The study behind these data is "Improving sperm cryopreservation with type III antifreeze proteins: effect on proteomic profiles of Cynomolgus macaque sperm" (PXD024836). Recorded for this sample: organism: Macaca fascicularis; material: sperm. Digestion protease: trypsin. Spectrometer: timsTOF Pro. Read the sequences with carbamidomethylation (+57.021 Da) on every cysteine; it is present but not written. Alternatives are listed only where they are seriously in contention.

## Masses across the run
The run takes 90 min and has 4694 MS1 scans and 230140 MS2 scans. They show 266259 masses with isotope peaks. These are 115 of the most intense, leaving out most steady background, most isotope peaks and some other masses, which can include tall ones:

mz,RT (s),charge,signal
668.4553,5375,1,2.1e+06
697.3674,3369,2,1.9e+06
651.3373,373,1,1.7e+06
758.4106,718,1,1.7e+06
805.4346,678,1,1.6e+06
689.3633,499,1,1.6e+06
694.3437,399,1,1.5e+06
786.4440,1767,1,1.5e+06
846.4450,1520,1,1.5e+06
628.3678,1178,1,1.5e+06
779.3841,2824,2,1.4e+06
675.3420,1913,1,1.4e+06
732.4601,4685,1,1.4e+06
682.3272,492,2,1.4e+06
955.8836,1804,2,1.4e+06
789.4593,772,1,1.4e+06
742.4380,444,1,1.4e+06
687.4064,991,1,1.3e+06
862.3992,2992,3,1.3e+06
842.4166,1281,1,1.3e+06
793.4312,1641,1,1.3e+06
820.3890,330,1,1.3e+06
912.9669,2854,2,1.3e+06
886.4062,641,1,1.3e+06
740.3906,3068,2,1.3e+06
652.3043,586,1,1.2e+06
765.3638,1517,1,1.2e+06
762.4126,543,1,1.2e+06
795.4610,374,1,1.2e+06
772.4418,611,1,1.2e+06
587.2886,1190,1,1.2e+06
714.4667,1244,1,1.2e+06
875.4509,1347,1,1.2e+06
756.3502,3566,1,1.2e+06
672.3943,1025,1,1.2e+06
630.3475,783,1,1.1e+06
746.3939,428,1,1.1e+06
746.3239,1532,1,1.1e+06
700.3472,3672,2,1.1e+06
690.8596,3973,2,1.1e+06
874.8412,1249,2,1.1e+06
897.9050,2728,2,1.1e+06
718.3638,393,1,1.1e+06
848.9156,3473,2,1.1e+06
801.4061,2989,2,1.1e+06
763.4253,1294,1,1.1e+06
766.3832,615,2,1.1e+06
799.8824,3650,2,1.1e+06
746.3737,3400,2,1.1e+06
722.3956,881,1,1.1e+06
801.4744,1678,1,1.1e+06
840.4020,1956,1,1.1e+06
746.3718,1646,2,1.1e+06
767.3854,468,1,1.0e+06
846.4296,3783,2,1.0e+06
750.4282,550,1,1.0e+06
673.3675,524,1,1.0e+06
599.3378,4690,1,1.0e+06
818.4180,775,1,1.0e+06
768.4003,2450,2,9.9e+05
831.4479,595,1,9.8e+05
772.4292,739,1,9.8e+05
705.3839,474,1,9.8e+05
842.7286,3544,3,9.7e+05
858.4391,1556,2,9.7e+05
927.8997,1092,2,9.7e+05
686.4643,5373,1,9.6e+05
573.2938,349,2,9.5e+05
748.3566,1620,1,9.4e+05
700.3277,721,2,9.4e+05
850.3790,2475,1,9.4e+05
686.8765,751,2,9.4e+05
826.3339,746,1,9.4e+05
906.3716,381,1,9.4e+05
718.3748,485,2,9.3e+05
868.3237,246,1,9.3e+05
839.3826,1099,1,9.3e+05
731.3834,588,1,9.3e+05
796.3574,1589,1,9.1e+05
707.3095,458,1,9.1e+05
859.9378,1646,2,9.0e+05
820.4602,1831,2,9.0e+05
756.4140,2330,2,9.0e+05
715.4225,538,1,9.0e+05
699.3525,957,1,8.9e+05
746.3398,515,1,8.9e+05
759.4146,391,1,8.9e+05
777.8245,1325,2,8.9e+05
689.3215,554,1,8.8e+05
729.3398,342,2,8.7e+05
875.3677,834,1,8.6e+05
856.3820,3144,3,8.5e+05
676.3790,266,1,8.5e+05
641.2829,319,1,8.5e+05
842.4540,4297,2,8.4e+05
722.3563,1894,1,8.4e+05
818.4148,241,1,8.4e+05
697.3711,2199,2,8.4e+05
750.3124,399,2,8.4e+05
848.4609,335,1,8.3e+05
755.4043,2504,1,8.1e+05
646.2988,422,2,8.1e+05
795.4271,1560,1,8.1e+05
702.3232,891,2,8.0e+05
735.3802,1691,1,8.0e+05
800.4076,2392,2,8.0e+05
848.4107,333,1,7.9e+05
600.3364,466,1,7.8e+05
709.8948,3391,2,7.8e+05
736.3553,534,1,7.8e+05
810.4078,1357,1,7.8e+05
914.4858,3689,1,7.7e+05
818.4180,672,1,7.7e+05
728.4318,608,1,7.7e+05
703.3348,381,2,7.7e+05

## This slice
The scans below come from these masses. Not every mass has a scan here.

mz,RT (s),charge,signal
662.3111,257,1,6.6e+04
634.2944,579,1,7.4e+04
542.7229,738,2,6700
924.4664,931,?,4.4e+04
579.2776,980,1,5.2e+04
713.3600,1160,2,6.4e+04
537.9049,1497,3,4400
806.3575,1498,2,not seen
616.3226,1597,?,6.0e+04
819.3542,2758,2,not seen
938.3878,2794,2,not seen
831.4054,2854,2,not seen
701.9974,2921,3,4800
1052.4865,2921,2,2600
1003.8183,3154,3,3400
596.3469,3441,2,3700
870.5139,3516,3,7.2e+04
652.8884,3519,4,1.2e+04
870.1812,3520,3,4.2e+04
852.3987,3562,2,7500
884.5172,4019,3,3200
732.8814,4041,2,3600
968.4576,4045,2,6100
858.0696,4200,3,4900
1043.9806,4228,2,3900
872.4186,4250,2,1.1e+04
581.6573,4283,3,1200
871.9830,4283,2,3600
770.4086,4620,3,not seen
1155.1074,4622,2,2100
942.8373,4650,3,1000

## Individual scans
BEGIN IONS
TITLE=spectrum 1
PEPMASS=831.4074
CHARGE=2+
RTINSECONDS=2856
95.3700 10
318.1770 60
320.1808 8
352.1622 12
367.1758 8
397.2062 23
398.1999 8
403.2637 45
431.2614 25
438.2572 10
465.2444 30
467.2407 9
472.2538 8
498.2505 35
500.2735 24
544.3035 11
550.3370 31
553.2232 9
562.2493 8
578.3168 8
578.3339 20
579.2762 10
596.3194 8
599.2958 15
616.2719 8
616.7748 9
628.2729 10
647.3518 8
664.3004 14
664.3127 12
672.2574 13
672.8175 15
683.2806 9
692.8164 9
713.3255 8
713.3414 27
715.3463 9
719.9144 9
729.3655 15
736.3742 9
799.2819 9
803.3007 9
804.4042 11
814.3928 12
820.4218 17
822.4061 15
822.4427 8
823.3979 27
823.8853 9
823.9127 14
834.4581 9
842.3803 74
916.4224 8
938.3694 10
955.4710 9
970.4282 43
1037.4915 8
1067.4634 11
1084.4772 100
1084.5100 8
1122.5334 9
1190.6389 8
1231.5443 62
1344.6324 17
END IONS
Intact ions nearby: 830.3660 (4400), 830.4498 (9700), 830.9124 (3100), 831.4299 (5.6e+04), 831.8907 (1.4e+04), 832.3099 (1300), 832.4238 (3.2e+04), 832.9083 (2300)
Likeliest peptide: FGLLFNQENTTYSK
Certainty: high
Assigned peaks:
- 397.2062: y3 +YSK
- 498.2505: y4 +T
- 599.2958: y5 +T
- 713.3414: y6 +N
- 842.3803: y7 +E
- 970.4282: y8 +Q
- 1084.4772: y9 +N
- 1231.5443: y10 +F
- 616.2719: y10++
- 1344.6324: y11 +L
- 672.8175: y11++
- 729.3655: y12++ +L
- 318.1770: b3 +FGL
- 431.2614: b4 +L
- 578.3339: b5 +F
- 820.4218: b7 +NQ
- 1067.4634: y9-NH3
- 664.3127: y11-NH3++
- 403.2637: a4
- 550.3370: a5
- 822.4061: p-H2O++
- 616.7748: y10++ isotope

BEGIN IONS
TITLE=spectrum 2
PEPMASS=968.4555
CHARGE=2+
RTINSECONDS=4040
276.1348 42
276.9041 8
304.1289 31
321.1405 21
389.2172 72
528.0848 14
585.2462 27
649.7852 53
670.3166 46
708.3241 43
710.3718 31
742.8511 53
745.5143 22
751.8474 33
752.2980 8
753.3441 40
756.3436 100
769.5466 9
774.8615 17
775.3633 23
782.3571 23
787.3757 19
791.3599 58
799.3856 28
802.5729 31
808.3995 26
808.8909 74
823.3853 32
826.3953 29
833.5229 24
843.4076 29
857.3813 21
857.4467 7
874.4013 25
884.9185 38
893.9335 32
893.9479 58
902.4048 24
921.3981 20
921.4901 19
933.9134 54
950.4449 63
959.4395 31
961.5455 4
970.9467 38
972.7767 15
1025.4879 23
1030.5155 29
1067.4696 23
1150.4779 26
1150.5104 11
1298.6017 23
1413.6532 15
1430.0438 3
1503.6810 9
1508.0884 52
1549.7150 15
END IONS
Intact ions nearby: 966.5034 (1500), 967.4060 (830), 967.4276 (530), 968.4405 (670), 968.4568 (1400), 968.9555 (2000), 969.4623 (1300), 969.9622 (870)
Likeliest peptide: FQLPDWHTNSYLLSTN
Certainty: fairly high
Assigned peaks:
- 321.1405: y3 +STN
- 710.3718: y6 +YLL
- 276.1348: b2 +FQ
- 389.2172: b3 +L
- 787.3757: b6 +PDW
- 1025.4879: b8 +HT
- 751.8474: b12++
- 808.3995: b13++ +L
- 742.8511: b12-H2O++
- 799.3856: b13-H2O++
- 843.4076: b14-NH3++
- 893.9335: b15-NH3++

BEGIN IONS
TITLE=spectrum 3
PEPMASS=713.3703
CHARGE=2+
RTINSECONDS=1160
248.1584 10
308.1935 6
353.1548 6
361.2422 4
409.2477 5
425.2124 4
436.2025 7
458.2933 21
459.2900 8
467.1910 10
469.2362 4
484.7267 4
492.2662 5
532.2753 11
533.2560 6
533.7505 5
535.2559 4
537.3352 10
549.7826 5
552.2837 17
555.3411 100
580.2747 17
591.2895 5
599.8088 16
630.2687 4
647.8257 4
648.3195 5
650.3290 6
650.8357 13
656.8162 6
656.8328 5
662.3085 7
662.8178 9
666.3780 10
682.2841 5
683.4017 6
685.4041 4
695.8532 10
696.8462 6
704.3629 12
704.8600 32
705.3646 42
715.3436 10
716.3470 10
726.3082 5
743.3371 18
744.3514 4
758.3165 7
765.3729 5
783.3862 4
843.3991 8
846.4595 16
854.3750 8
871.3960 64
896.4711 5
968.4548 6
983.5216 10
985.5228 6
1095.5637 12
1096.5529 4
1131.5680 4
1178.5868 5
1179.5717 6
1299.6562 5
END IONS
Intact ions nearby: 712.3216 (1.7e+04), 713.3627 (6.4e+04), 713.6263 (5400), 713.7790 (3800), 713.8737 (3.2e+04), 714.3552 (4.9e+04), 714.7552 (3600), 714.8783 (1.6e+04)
Likeliest peptide: LNTNHYQPPLTK
Certainty: high
Assigned peaks:
- 248.1584: y2 +TK
- 361.2422: y3 +L
- 458.2933: y4 +P
- 555.3411: y5 +P
- 683.4017: y6 +Q
- 846.4595: y7 +Y
- 983.5216: y8 +H
- 492.2662: y8++
- 599.8088: y10++ +TN
- 656.8328: y11++ +N
- 580.2747: b5
- 743.3371: b6 +Y
- 871.3960: b7 +Q
- 436.2025: b7++
- 968.4548: b8 +P
- 484.7267: b8++
- 533.2560: b9++ +P
- 1178.5868: b10 +L
- 537.3352: y5-H2O
- 666.3780: y6-NH3
- 591.2895: y10-NH3++
- 647.8257: y11-H2O++
- 648.3195: y11-NH3++
- 425.2124: b4-H2O
- 726.3082: b6-NH3
- 854.3750: b7-NH3
- 552.2837: a5
- 715.3436: a6
- 843.3991: a7
- 704.3629: p-H2O++
- 704.8600: p-NH3++
- 308.1935: internal-PPL
- 353.1548: internal-TNH
- 705.3646: p-NH3++ isotope

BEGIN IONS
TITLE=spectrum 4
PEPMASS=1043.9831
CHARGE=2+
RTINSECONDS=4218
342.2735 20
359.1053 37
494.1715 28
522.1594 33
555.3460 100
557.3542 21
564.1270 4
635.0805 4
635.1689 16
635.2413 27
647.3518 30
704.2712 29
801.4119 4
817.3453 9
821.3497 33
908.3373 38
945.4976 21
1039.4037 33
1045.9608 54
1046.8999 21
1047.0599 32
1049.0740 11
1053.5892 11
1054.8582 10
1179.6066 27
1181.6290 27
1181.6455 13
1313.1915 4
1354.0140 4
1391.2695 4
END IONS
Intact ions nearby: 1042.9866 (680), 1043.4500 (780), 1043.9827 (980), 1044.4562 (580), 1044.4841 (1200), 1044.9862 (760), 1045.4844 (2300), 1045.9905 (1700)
Likeliest peptide: CSQ(-nh3)YLCIMHEINPPITK
Certainty: low
Assigned peaks:
- 555.3460: y5
- 1179.6066: y10
- 359.1053: b3 +CSQ(-nh3)
- 522.1594: b4 +Y
- 635.2413: b5 +L
- 1039.4037: b8 +CIM

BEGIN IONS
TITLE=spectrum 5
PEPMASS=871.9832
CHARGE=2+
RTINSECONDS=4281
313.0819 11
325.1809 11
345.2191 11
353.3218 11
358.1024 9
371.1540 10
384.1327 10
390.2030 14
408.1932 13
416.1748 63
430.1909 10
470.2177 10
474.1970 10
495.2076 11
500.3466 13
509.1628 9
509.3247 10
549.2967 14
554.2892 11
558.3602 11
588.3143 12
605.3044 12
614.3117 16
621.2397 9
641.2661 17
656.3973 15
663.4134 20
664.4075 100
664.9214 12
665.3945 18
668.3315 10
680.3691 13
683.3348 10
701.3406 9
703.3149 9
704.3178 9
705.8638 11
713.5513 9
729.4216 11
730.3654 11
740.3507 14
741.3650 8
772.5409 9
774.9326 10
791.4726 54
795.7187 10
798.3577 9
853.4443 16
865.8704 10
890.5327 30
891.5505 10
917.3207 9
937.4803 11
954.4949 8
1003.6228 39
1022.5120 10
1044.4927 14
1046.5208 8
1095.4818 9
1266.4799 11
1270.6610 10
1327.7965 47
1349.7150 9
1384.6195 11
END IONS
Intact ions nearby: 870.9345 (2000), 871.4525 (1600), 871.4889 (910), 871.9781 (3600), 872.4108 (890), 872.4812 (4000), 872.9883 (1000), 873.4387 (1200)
Likeliest peptide: ASGAEPQVLVQYLVLR
Certainty: fairly high
Assigned peaks:
- 500.3466: y4
- 663.4134: y5 +Y
- 791.4726: y6 +Q
- 890.5327: y7 +V
- 1003.6228: y8 +L
- 1327.7965: y11 +PQV
- 664.4075: y11++
- 416.1748: b5
- 740.3507: b8 +PQV
- 853.4443: b9 +L
- 665.3945: internal-PQVLVQ

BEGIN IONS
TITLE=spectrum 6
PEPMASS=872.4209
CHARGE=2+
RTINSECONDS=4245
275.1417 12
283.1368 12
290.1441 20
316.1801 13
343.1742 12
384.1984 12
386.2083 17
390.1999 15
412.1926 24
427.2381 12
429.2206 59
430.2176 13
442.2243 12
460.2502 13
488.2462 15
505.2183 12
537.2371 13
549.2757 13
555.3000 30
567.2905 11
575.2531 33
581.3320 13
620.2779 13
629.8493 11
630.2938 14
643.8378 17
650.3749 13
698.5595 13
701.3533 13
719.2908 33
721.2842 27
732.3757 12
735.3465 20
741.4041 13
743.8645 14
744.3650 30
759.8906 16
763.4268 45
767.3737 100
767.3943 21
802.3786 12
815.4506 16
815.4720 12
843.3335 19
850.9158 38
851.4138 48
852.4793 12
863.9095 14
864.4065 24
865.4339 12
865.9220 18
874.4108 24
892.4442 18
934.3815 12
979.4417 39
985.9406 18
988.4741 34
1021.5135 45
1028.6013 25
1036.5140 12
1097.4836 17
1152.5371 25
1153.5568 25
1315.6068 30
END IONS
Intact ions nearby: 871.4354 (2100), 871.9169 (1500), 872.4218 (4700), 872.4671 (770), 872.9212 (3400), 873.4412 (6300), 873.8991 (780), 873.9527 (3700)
Likeliest peptide: unassigned

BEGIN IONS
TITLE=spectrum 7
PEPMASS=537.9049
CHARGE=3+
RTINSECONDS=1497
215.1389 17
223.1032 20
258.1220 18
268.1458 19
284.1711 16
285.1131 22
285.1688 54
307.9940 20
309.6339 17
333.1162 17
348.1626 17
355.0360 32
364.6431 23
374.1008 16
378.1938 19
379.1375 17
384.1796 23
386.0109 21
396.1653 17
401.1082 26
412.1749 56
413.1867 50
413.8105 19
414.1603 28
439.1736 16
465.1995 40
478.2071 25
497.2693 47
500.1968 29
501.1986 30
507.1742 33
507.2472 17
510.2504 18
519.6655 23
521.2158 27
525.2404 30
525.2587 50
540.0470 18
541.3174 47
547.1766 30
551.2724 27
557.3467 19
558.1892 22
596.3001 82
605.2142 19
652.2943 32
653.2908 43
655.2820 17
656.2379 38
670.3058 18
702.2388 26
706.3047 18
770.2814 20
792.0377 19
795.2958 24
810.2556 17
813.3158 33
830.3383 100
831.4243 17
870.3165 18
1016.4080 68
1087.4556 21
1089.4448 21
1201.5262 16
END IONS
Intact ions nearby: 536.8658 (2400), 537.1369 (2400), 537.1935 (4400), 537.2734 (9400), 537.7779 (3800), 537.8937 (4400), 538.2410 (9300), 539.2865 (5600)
Likeliest peptide: PNAELAWCQEEHK
Certainty: high
Assigned peaks:
- 284.1711: y2 +HK
- 670.3058: y5 +QEE
- 830.3383: y6 +C
- 1016.4080: y7 +W
- 1087.4556: y8 +A
- 412.1749: b4
- 525.2587: b5 +L
- 596.3001: b6 +A
- 525.2404: y4-NH3
- 652.2943: y5-H2O
- 653.2908: y5-NH3
- 813.3158: y6-NH3
- 500.1968: y7-NH3++
- 507.2472: b5-H2O
- 497.2693: a5
- 547.1766: internal-CQEE

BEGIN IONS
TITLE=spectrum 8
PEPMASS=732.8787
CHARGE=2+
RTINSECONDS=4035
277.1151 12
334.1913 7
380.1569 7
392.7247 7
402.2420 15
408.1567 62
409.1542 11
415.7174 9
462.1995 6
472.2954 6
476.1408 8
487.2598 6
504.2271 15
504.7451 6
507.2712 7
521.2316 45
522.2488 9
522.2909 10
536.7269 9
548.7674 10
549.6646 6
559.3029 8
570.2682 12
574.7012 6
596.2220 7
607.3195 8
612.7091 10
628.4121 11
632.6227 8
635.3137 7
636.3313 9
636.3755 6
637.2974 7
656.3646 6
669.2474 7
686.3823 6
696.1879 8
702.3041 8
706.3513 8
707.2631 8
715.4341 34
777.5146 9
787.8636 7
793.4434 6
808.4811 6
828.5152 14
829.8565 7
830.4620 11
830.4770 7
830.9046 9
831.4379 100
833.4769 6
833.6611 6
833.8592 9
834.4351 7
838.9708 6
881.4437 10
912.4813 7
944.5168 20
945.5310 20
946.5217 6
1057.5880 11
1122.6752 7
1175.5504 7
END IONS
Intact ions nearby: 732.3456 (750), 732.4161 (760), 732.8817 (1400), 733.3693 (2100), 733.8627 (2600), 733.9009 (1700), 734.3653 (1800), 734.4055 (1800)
Likeliest peptide: EFMILPVGAANFR
Certainty: high
Assigned peaks:
- 507.2712: y4
- 635.3137: y6 +GA
- 831.4379: y8 +PV
- 944.5168: y9 +L
- 1057.5880: y10 +I
- 277.1151: b2 +EF
- 408.1567: b3 +M
- 521.2316: b4 +I
- 830.4620: b7 +LPV
- 380.1569: a3

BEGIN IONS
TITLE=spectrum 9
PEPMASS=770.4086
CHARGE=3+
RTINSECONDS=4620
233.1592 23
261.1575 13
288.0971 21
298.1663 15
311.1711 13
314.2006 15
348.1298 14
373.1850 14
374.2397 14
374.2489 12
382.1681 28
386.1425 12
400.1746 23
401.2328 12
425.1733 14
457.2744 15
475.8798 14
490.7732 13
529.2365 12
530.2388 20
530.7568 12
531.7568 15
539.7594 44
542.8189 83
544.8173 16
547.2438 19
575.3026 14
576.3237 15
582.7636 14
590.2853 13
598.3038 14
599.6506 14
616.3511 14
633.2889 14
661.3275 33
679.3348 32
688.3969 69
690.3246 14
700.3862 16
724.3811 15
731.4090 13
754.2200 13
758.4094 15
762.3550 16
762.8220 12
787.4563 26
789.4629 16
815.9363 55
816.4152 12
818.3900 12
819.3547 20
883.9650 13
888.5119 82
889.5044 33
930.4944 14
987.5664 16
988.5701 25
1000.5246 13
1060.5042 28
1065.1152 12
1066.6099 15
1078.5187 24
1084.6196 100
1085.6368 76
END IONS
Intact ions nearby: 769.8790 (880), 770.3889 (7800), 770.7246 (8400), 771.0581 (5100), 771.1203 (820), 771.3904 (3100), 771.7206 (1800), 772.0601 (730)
Likeliest peptide: LFLSSMPSNTFPVTVLQNSVK
Certainty: fairly high
Assigned peaks:
- 575.3026: y5
- 688.3969: y6 +L
- 787.4563: y7 +V
- 888.5119: y8 +T
- 987.5664: y9 +V
- 1084.6196: y10 +P
- 542.8189: y10++
- 616.3511: y11++ +F
- 815.9363: y15++
- 261.1575: b2 +LF
- 374.2397: b3 +L
- 679.3348: b6 +SSM
- 1078.5187: b10
- 1066.6099: y10-H2O
- 758.4094: y14-H2O++
- 661.3275: b6-H2O
- 1060.5042: b10-H2O
- 233.1592: a2
- 547.2438: internal-PSNTF

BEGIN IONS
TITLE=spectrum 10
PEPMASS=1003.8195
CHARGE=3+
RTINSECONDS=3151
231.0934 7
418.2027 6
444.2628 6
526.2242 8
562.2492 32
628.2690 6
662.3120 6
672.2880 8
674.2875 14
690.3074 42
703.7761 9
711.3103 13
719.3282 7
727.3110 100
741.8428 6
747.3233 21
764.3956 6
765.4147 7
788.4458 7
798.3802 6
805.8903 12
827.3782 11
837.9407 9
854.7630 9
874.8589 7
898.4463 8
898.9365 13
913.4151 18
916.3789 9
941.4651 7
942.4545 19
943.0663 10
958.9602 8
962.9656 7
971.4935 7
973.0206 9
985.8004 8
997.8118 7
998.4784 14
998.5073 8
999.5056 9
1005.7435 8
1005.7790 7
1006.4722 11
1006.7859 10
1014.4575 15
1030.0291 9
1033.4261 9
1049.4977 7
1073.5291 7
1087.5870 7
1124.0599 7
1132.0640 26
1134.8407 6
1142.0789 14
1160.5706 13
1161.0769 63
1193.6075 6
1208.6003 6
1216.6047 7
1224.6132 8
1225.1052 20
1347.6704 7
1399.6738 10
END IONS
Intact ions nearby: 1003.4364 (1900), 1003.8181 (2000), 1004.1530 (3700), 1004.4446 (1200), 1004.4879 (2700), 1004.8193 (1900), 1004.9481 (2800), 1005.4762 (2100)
Likeliest peptide: STEMLQGPQLQSVKPEELTSVPQMQSH
Certainty: fairly high
Assigned peaks:
- 727.3110: y6
- 913.4151: y8 +SV
- 1014.4575: y9 +T
- 741.8428: y13++
- 805.8903: y14++ +K
- 898.9365: y16++ +SV
- 962.9656: y17++ +Q
- 1132.0640: y20++ +PQL
- 1160.5706: y21++ +G
- 1224.6132: y22++ +Q
- 562.2492: b5
- 690.3074: b6 +Q
- 747.3233: b7 +G
- 1399.6738: b13
- 764.3956: b14++ +K
- 998.5073: b18++
- 1142.0789: b21++ +TSV
- 672.2880: b6-H2O
- 662.3120: a6
- 997.8118: p-H2O+++
- 231.0934: internal-TE
- 1225.1052: y22++ isotope

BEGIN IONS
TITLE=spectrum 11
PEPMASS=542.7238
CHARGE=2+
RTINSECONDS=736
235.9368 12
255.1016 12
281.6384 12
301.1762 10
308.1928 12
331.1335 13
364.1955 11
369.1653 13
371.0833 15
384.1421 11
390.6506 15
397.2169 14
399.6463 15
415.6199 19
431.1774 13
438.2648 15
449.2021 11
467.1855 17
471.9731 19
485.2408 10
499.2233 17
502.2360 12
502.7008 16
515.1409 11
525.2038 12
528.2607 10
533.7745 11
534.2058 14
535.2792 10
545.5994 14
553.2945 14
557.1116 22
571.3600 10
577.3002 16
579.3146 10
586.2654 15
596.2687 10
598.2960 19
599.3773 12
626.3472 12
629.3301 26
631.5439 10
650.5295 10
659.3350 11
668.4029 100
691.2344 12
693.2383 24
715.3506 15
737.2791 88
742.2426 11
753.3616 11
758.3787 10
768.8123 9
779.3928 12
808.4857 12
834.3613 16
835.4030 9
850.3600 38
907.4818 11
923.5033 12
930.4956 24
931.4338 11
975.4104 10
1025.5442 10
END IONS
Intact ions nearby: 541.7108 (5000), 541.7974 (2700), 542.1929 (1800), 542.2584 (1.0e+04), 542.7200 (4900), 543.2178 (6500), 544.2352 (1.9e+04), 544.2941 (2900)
Likeliest peptide: none found

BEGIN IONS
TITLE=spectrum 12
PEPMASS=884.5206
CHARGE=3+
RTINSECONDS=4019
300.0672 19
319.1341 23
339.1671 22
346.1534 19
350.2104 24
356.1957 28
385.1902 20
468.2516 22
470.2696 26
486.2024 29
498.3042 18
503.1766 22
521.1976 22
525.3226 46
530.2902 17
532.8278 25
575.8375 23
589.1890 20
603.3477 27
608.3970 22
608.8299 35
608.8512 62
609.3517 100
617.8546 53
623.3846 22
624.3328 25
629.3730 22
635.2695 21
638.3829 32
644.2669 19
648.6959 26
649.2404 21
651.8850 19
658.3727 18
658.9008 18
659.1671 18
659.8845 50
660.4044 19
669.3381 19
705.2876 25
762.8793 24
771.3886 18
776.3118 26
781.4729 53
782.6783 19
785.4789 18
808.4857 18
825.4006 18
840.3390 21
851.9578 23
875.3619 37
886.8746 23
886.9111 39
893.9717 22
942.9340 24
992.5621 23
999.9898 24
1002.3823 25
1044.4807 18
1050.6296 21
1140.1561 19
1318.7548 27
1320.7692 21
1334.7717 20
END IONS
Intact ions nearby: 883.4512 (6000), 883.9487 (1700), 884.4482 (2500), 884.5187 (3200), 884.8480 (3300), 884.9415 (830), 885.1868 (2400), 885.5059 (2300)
Likeliest peptide: GVAGALRPLVQATVPATPKPPVLDLK(carb)
Certainty: very low
Assigned peaks:
- 525.3226: y9++
- 575.8375: y10++ +T
- 1318.7548: y12 +PA
- 659.8845: y12++
- 356.1957: b5
- 617.8546: b13++
- 1140.1561: y21-NH3++
- 608.8512: b13-H2O++
- 609.3517: b13-NH3++
- 658.9008: b14-NH3++

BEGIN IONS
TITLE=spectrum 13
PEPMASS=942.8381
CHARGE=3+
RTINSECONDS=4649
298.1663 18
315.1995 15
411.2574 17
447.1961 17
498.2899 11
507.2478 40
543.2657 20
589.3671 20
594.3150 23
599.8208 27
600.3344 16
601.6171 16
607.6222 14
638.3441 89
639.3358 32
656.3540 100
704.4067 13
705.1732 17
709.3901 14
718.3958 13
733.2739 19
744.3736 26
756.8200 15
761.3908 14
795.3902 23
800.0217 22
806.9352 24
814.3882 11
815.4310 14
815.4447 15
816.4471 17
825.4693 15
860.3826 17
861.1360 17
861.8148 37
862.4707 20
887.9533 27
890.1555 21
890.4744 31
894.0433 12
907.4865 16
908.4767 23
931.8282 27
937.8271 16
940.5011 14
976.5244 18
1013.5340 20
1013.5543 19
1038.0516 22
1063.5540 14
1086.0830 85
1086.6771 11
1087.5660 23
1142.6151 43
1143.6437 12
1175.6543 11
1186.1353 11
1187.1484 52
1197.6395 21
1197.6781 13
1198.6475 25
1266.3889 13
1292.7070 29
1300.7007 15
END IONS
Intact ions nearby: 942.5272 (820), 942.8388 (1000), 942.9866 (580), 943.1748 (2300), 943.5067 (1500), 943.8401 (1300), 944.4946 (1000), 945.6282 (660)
Likeliest peptide: ASSPLSLPPVTHLDLTPSPDVPLTIMK
Certainty: fairly high
Assigned peaks:
- 1013.5543: y9
- 1197.6395: y11 +PS
- 1086.0830: y20++
- 1142.6151: y21++ +L
- 1186.1353: y22++ +S
- 861.1360: y24+++ +PL
- 543.2657: b6
- 656.3540: b7 +L
- 594.3150: b12++
- 1300.7007: b13 +L
- 815.4447: b16++ +DLT
- 907.4865: b18++ +PS
- 1013.5340: b20++ +PD
- 498.2899: y9-H2O++
- 638.3441: b7-H2O
- 411.2574: internal-PLSL
- 1198.6475: y11 isotope

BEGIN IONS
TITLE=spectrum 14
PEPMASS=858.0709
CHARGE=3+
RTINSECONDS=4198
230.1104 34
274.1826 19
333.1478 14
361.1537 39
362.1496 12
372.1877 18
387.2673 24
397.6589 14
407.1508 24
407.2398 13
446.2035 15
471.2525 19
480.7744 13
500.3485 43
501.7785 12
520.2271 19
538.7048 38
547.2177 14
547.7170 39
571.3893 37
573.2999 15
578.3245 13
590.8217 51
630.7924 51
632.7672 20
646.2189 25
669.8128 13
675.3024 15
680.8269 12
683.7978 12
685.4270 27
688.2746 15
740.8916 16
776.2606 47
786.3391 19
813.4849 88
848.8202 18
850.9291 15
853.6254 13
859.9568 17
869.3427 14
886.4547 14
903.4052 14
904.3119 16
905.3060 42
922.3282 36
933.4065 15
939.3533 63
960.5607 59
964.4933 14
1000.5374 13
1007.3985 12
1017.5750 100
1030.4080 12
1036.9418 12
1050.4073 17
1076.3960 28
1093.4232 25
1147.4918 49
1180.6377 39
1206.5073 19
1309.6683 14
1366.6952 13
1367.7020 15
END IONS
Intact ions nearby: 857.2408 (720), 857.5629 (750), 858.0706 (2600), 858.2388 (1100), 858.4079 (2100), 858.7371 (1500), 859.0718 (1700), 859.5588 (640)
Likeliest peptide: QNCDQFEK(carb)LGEYGFQNALIVR
Certainty: fairly high
Assigned peaks:
- 274.1826: y2 +VR
- 387.2673: y3 +I
- 500.3485: y4 +L
- 571.3893: y5 +A
- 685.4270: y6 +N
- 813.4849: y7 +Q
- 960.5607: y8 +F
- 480.7744: y8++
- 1017.5750: y9 +G
- 1180.6377: y10 +Y
- 590.8217: y10++
- 1309.6683: y11 +E
- 1366.6952: y12 +G
- 646.2189: b5
- 922.3282: b7 +FE
- 1093.4232: b8 +K(carb)
- 547.2177: b8++
- 1206.5073: b9 +L
- 1036.9418: b17++
- 1000.5374: y9-NH3
- 776.2606: b6-NH3
- 904.3119: b7-H2O
- 905.3060: b7-NH3
- 1076.3960: b8-NH3
- 538.7048: b8-NH3++
- 688.2746: b11-NH3++
- 407.1508: internal-GEYG
- 471.2525: internal-EK(carb)LG
- 1367.7020: y12 isotope

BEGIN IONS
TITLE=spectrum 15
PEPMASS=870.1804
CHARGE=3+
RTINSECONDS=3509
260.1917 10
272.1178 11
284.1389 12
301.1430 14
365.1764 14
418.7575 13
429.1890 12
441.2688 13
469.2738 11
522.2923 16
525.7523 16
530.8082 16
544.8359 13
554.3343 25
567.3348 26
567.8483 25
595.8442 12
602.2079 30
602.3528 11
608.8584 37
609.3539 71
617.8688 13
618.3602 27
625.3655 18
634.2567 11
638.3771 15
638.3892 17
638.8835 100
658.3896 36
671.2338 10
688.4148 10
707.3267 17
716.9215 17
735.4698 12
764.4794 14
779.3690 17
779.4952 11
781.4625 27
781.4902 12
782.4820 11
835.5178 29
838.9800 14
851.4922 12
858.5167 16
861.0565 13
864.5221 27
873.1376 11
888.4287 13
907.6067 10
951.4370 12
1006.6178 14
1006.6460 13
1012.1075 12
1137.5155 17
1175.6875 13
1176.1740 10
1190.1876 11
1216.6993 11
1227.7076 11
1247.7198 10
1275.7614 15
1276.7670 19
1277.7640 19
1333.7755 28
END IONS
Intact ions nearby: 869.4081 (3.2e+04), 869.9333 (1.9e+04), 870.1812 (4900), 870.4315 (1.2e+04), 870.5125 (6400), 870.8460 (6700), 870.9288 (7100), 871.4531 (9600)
Likeliest peptide: GVAGALRPLVQATVPATPKPPVLDLK
Certainty: fairly high
Assigned peaks:
- 260.1917: y2 +LK
- 781.4902: y7
- 1006.6178: y9 +PK
- 554.3343: y10++ +T
- 1275.7614: y12 +PA
- 638.3892: y12++
- 469.2738: b6
- 625.3655: b7 +R
- 835.5178: b9 +PL
- 567.3348: b12++ +VQA
- 617.8688: b13++ +T
- 1333.7755: b14 +V
- 1216.6993: b13-H2O
- 608.8584: b13-H2O++
- 609.3539: b13-NH3++
- 658.3896: b14-H2O++
- 864.5221: p-NH3+++
- 441.2688: internal-VLDL
- 1276.7670: y12 isotope
- 1277.7640: y12 2nd isotope

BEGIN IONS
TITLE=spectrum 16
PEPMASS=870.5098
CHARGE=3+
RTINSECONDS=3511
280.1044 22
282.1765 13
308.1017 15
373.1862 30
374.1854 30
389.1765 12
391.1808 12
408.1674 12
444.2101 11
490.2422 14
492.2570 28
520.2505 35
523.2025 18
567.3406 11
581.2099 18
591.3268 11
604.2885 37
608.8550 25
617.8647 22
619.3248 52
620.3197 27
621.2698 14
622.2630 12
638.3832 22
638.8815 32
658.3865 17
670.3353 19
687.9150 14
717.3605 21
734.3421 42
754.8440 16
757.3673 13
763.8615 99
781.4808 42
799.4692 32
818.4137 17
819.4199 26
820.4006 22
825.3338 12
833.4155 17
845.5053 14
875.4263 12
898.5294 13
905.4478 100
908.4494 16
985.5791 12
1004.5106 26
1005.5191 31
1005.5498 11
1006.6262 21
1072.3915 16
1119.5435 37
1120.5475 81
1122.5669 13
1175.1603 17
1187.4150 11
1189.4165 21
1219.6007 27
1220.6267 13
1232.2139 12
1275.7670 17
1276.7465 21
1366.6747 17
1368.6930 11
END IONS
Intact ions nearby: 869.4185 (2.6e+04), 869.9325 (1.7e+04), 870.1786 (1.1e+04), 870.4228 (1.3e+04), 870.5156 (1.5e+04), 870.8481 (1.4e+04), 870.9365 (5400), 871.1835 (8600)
Likeliest peptide: GVAGALRPLVQATVPATPKPPVLDLK with an M+1 precursor
Certainty: low
Assigned peaks:
- 781.4808: y7
- 1006.6262: y9 +PK
- 1275.7670: y12 +PAT
- 638.3832: y12++
- 687.9150: y13++ +V
- 567.3406: b12++
- 617.8647: b13++ +T
- 608.8550: b13-H2O++
- 658.3865: b14-H2O++
- 638.8815: y12++ isotope

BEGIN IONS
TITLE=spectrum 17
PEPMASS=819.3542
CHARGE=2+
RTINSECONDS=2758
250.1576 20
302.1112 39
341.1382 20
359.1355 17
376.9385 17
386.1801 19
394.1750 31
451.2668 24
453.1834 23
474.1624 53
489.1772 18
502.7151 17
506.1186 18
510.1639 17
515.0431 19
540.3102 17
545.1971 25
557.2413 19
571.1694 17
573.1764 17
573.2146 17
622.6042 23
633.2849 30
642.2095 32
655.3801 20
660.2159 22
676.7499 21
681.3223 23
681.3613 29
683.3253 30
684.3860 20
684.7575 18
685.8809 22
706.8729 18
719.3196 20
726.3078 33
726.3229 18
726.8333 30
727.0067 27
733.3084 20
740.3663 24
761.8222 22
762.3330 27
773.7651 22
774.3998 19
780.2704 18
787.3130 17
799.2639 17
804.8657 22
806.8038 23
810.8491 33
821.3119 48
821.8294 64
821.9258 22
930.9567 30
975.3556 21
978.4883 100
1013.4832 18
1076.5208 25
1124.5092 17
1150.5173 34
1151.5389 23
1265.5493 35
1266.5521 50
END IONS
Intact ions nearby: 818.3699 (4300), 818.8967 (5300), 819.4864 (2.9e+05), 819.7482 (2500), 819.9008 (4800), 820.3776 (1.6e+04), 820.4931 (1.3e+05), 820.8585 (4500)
Likeliest peptide: N(deam)AWDGDPLSSSLSCK
Certainty: medium
Assigned peaks:
- 394.1750: y3 +SCK
- 681.3223: y6 +SSL
- 978.4883: y9 +PLS
- 1265.5493: y12 +DGD
- 633.2849: y12++
- 726.3229: y13++ +W
- 545.1971: b5
- 660.2159: b6 +D
- 642.2095: b6-H2O
- 810.8491: p-NH3++
- 359.1355: internal-WDG
- 474.1624: internal-WDGD
- 1266.5521: y12 isotope

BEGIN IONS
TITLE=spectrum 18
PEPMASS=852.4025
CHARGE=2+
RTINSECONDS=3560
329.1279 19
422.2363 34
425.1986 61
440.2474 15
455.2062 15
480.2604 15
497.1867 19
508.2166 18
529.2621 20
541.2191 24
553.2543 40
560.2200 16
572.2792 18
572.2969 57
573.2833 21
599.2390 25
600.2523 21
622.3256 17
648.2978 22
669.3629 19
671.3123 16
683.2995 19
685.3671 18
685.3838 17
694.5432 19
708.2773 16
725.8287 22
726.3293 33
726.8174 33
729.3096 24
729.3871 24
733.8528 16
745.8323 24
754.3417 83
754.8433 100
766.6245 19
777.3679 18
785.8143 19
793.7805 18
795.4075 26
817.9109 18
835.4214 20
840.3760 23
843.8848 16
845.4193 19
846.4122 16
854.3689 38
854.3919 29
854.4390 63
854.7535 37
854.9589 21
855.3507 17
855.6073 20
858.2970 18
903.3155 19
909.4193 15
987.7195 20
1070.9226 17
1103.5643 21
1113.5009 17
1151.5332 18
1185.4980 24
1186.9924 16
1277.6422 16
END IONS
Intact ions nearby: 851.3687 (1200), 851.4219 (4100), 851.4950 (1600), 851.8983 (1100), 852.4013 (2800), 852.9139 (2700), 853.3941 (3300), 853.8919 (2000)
Likeliest peptide: PVGPAGGNQMLEQYDK
Certainty: low
Assigned peaks:
- 425.1986: y3 +YDK
- 553.2543: y4 +Q
- 725.8287: y13++
- 754.3417: y14++ +G
- 422.2363: b5
- 909.4193: b10
- 1151.5332: b12 +LE
- 777.3679: y6-H2O
- 745.8323: y14-NH3++
- 843.8848: p-NH3++
- 726.3293: y13++ isotope
- 754.8433: y14++ isotope

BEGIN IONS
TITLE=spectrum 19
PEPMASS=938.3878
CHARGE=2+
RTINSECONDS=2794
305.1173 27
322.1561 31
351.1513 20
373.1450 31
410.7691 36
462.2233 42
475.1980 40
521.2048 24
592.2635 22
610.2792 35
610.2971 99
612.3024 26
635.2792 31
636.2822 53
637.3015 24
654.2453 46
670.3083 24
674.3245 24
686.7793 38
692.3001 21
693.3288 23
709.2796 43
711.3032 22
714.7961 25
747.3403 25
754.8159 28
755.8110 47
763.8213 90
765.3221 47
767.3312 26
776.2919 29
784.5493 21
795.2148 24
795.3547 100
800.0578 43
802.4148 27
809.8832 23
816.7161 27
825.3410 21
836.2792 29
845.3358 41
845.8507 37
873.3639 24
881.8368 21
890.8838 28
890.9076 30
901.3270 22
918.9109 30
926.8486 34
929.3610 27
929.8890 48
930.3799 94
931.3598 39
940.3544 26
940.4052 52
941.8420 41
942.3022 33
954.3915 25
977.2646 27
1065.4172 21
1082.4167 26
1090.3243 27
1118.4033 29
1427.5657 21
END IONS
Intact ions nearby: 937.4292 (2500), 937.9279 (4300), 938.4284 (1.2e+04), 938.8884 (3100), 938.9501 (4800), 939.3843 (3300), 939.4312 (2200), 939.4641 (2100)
Likeliest peptide: WYVGEGMEEGEFSEAR
Certainty: medium
Assigned peaks:
- 462.2233: y4
- 795.3547: y7 +GEF
- 1427.5657: y13
- 763.8213: y14++ +V
- 635.2792: b5
- 692.3001: b6 +G
- 592.2635: y5-NH3
- 754.8159: y14-H2O++
- 322.1561: a2

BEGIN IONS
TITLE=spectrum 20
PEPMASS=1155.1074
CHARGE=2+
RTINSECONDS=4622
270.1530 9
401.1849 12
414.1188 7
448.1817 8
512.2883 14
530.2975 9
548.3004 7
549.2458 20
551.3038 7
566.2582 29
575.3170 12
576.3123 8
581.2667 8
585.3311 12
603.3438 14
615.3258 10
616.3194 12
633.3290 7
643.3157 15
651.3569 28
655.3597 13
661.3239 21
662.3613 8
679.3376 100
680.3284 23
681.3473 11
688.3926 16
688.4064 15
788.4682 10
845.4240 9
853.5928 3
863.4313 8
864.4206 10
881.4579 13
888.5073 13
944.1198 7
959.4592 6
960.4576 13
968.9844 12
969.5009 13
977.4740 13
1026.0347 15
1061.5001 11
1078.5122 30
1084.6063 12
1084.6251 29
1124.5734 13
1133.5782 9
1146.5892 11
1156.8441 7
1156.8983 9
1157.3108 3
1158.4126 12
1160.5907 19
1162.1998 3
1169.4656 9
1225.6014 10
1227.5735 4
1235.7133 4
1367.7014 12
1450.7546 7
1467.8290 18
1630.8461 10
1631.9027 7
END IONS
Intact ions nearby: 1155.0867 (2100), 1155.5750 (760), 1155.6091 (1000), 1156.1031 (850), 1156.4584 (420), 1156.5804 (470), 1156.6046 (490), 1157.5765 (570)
Same neutral mass as scan 9, in a different charge state and at about the same time. Shared peaks include scan 9's b6, b10, y5, y6, y8 and y10.
Likeliest peptide: LFLSSMPSNTFPVTVLQNSVK
Certainty: fairly high
Assigned peaks:
- 575.3170: y5
- 688.3926: y6 +L
- 888.5073: y8 +TV
- 1084.6251: y10 +PV
- 1630.8461: y15
- 881.4579: y16++ +M
- 548.3004: b5
- 679.3376: b6 +M
- 863.4313: b8 +PS
- 977.4740: b9 +N
- 1078.5122: b10 +T
- 1225.6014: b11 +F
- 530.2975: b5-H2O
- 661.3239: b6-H2O
- 845.4240: b8-H2O
- 959.4592: b9-H2O
- 960.4576: b9-NH3
- 1061.5001: b10-NH3
- 1146.5892: p-NH3++

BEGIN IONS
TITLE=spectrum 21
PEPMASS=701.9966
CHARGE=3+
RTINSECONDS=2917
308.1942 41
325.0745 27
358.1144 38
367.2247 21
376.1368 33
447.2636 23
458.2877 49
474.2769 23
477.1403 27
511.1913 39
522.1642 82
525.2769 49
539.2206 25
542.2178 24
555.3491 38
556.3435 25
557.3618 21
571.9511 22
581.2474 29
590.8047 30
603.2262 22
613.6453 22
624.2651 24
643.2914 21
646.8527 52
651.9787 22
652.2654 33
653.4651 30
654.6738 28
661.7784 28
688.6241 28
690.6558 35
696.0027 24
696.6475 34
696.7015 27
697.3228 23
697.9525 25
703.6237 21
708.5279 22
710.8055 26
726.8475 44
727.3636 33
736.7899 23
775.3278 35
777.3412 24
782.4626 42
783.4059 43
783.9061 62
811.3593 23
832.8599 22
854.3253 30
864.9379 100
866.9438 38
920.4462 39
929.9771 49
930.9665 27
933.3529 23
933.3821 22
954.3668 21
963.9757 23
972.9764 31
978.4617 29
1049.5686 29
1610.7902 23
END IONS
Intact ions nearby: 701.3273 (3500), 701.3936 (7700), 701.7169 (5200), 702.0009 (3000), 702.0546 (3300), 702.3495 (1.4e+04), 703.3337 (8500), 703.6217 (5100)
Likeliest peptide: CSQYLCIMHEINPPITK
Certainty: fairly high
Assigned peaks:
- 458.2877: y4
- 555.3491: y5 +P
- 782.4626: y7 +IN
- 646.8527: y11++
- 783.4059: y13++ +LC
- 864.9379: y14++ +Y
- 652.2654: b5
- 661.7784: b10++
- 775.3278: b12++ +IN
- 447.2636: y8-H2O++
- 920.4462: y15-NH3++
- 963.9757: y16-NH3++
- 358.1144: b3-H2O
- 522.1642: b4-NH3
- 696.0027: p-H2O+++
- 308.1942: internal-PPI
- 542.2178: internal-CIMH
- 783.9061: y13++ isotope

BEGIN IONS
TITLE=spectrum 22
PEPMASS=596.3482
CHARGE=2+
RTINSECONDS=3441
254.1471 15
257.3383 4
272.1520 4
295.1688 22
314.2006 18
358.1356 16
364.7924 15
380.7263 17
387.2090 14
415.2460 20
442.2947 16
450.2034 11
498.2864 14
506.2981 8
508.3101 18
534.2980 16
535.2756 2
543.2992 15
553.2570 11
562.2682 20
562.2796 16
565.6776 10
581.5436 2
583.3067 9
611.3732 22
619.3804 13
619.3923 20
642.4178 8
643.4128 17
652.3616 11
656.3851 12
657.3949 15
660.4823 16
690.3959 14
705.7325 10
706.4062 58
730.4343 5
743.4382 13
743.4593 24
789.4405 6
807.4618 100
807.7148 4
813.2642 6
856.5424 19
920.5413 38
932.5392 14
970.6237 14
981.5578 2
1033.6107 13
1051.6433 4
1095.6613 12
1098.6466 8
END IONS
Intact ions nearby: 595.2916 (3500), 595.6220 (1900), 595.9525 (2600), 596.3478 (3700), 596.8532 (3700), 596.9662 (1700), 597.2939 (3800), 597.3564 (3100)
Likeliest peptide: ASLLTSLM(ox)LVK
Certainty: high
Assigned peaks:
- 506.2981: y4
- 619.3804: y5 +L
- 706.4062: y6 +S
- 807.4618: y7 +T
- 920.5413: y8 +L
- 642.4178: y6-CH4SO
- 743.4593: y7-CH4SO
- 789.4405: y7-H2O
- 856.5424: y8-CH4SO
- 508.3101: y9-H2O++
- 254.1471: b3-H2O

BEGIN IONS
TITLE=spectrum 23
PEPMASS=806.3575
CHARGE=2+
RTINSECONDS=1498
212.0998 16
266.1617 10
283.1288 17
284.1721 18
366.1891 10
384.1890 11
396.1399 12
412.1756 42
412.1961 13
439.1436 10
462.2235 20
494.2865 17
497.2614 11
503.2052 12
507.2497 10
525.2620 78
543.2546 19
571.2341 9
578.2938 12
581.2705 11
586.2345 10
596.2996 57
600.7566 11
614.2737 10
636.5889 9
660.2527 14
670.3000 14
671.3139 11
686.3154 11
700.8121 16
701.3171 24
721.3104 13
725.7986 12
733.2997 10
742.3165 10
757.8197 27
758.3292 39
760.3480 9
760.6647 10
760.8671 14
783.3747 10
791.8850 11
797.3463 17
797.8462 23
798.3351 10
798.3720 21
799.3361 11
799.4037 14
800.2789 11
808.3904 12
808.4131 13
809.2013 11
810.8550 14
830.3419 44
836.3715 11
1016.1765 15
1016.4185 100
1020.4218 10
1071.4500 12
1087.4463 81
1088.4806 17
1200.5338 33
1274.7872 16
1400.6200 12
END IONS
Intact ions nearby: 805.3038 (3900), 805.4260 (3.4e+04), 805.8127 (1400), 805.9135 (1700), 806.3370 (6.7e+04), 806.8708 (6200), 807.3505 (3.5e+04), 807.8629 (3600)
Same neutral mass as scan 7, at another charge and at about the same time. Recurring here: that scan's b4, b5, b6, y2, y5, y6, y7 and y8.
Likeliest peptide: PNAELAWCQEEHK
Certainty: high
Assigned peaks:
- 284.1721: y2 +HK
- 670.3000: y5 +QEE
- 830.3419: y6 +C
- 1016.4185: y7 +W
- 1087.4463: y8 +A
- 1200.5338: y9 +L
- 1400.6200: y11 +AE
- 700.8121: y11++
- 757.8197: y12++ +N
- 212.0998: b2 +PN
- 412.1756: b4 +AE
- 525.2620: b5 +L
- 596.2996: b6 +A
- 733.2997: b12++
- 507.2497: b5-H2O
- 578.2938: b6-H2O
- 797.3463: p-H2O++
- 797.8462: p-NH3++
- 701.3171: y11++ isotope

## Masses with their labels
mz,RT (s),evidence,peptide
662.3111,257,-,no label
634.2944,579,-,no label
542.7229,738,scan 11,no label
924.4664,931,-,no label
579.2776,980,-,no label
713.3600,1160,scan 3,LNTNHYQPPLTK
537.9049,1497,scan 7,PNAELAWCQEEHK
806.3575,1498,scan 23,PNAELAWCQEEHK
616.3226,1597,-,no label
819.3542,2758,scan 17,N(deam)AWDGDPLSSSLSCK (uncertain)
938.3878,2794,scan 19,WYVGEGMEEGEFSEAR (uncertain)
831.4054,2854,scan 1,FGLLFNQENTTYSK
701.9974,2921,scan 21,CSQYLCIMHEINPPITK
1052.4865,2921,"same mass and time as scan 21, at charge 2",CSQYLCIMHEINPPITK
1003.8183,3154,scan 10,STEMLQGPQLQSVKPEELTSVPQMQSH
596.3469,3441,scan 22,ASLLTSLM(ox)LVK
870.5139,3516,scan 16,GVAGALRPLVQATVPATPKPPVLDLK with an M+1 precursor (only a guess)
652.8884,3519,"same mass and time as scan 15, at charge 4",GVAGALRPLVQATVPATPKPPVLDLK
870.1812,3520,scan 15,GVAGALRPLVQATVPATPKPPVLDLK
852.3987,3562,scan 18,PVGPAGGNQMLEQYDK (only a guess)
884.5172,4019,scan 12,GVAGALRPLVQATVPATPKPPVLDLK(carb) (only a guess)
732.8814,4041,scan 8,EFMILPVGAANFR
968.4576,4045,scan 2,FQLPDWHTNSYLLSTN
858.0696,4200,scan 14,QNCDQFEK(carb)LGEYGFQNALIVR
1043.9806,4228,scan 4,CSQ(-nh3)YLCIMHEINPPITK (only a guess)
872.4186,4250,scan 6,no label
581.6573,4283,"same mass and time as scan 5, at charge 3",ASGAEPQVLVQYLVLR
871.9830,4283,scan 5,ASGAEPQVLVQYLVLR
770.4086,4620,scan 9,LFLSSMPSNTFPVTVLQNSVK
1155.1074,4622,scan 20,LFLSSMPSNTFPVTVLQNSVK
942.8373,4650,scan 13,ASSPLSLPPVTHLDLTPSPDVPLTIMK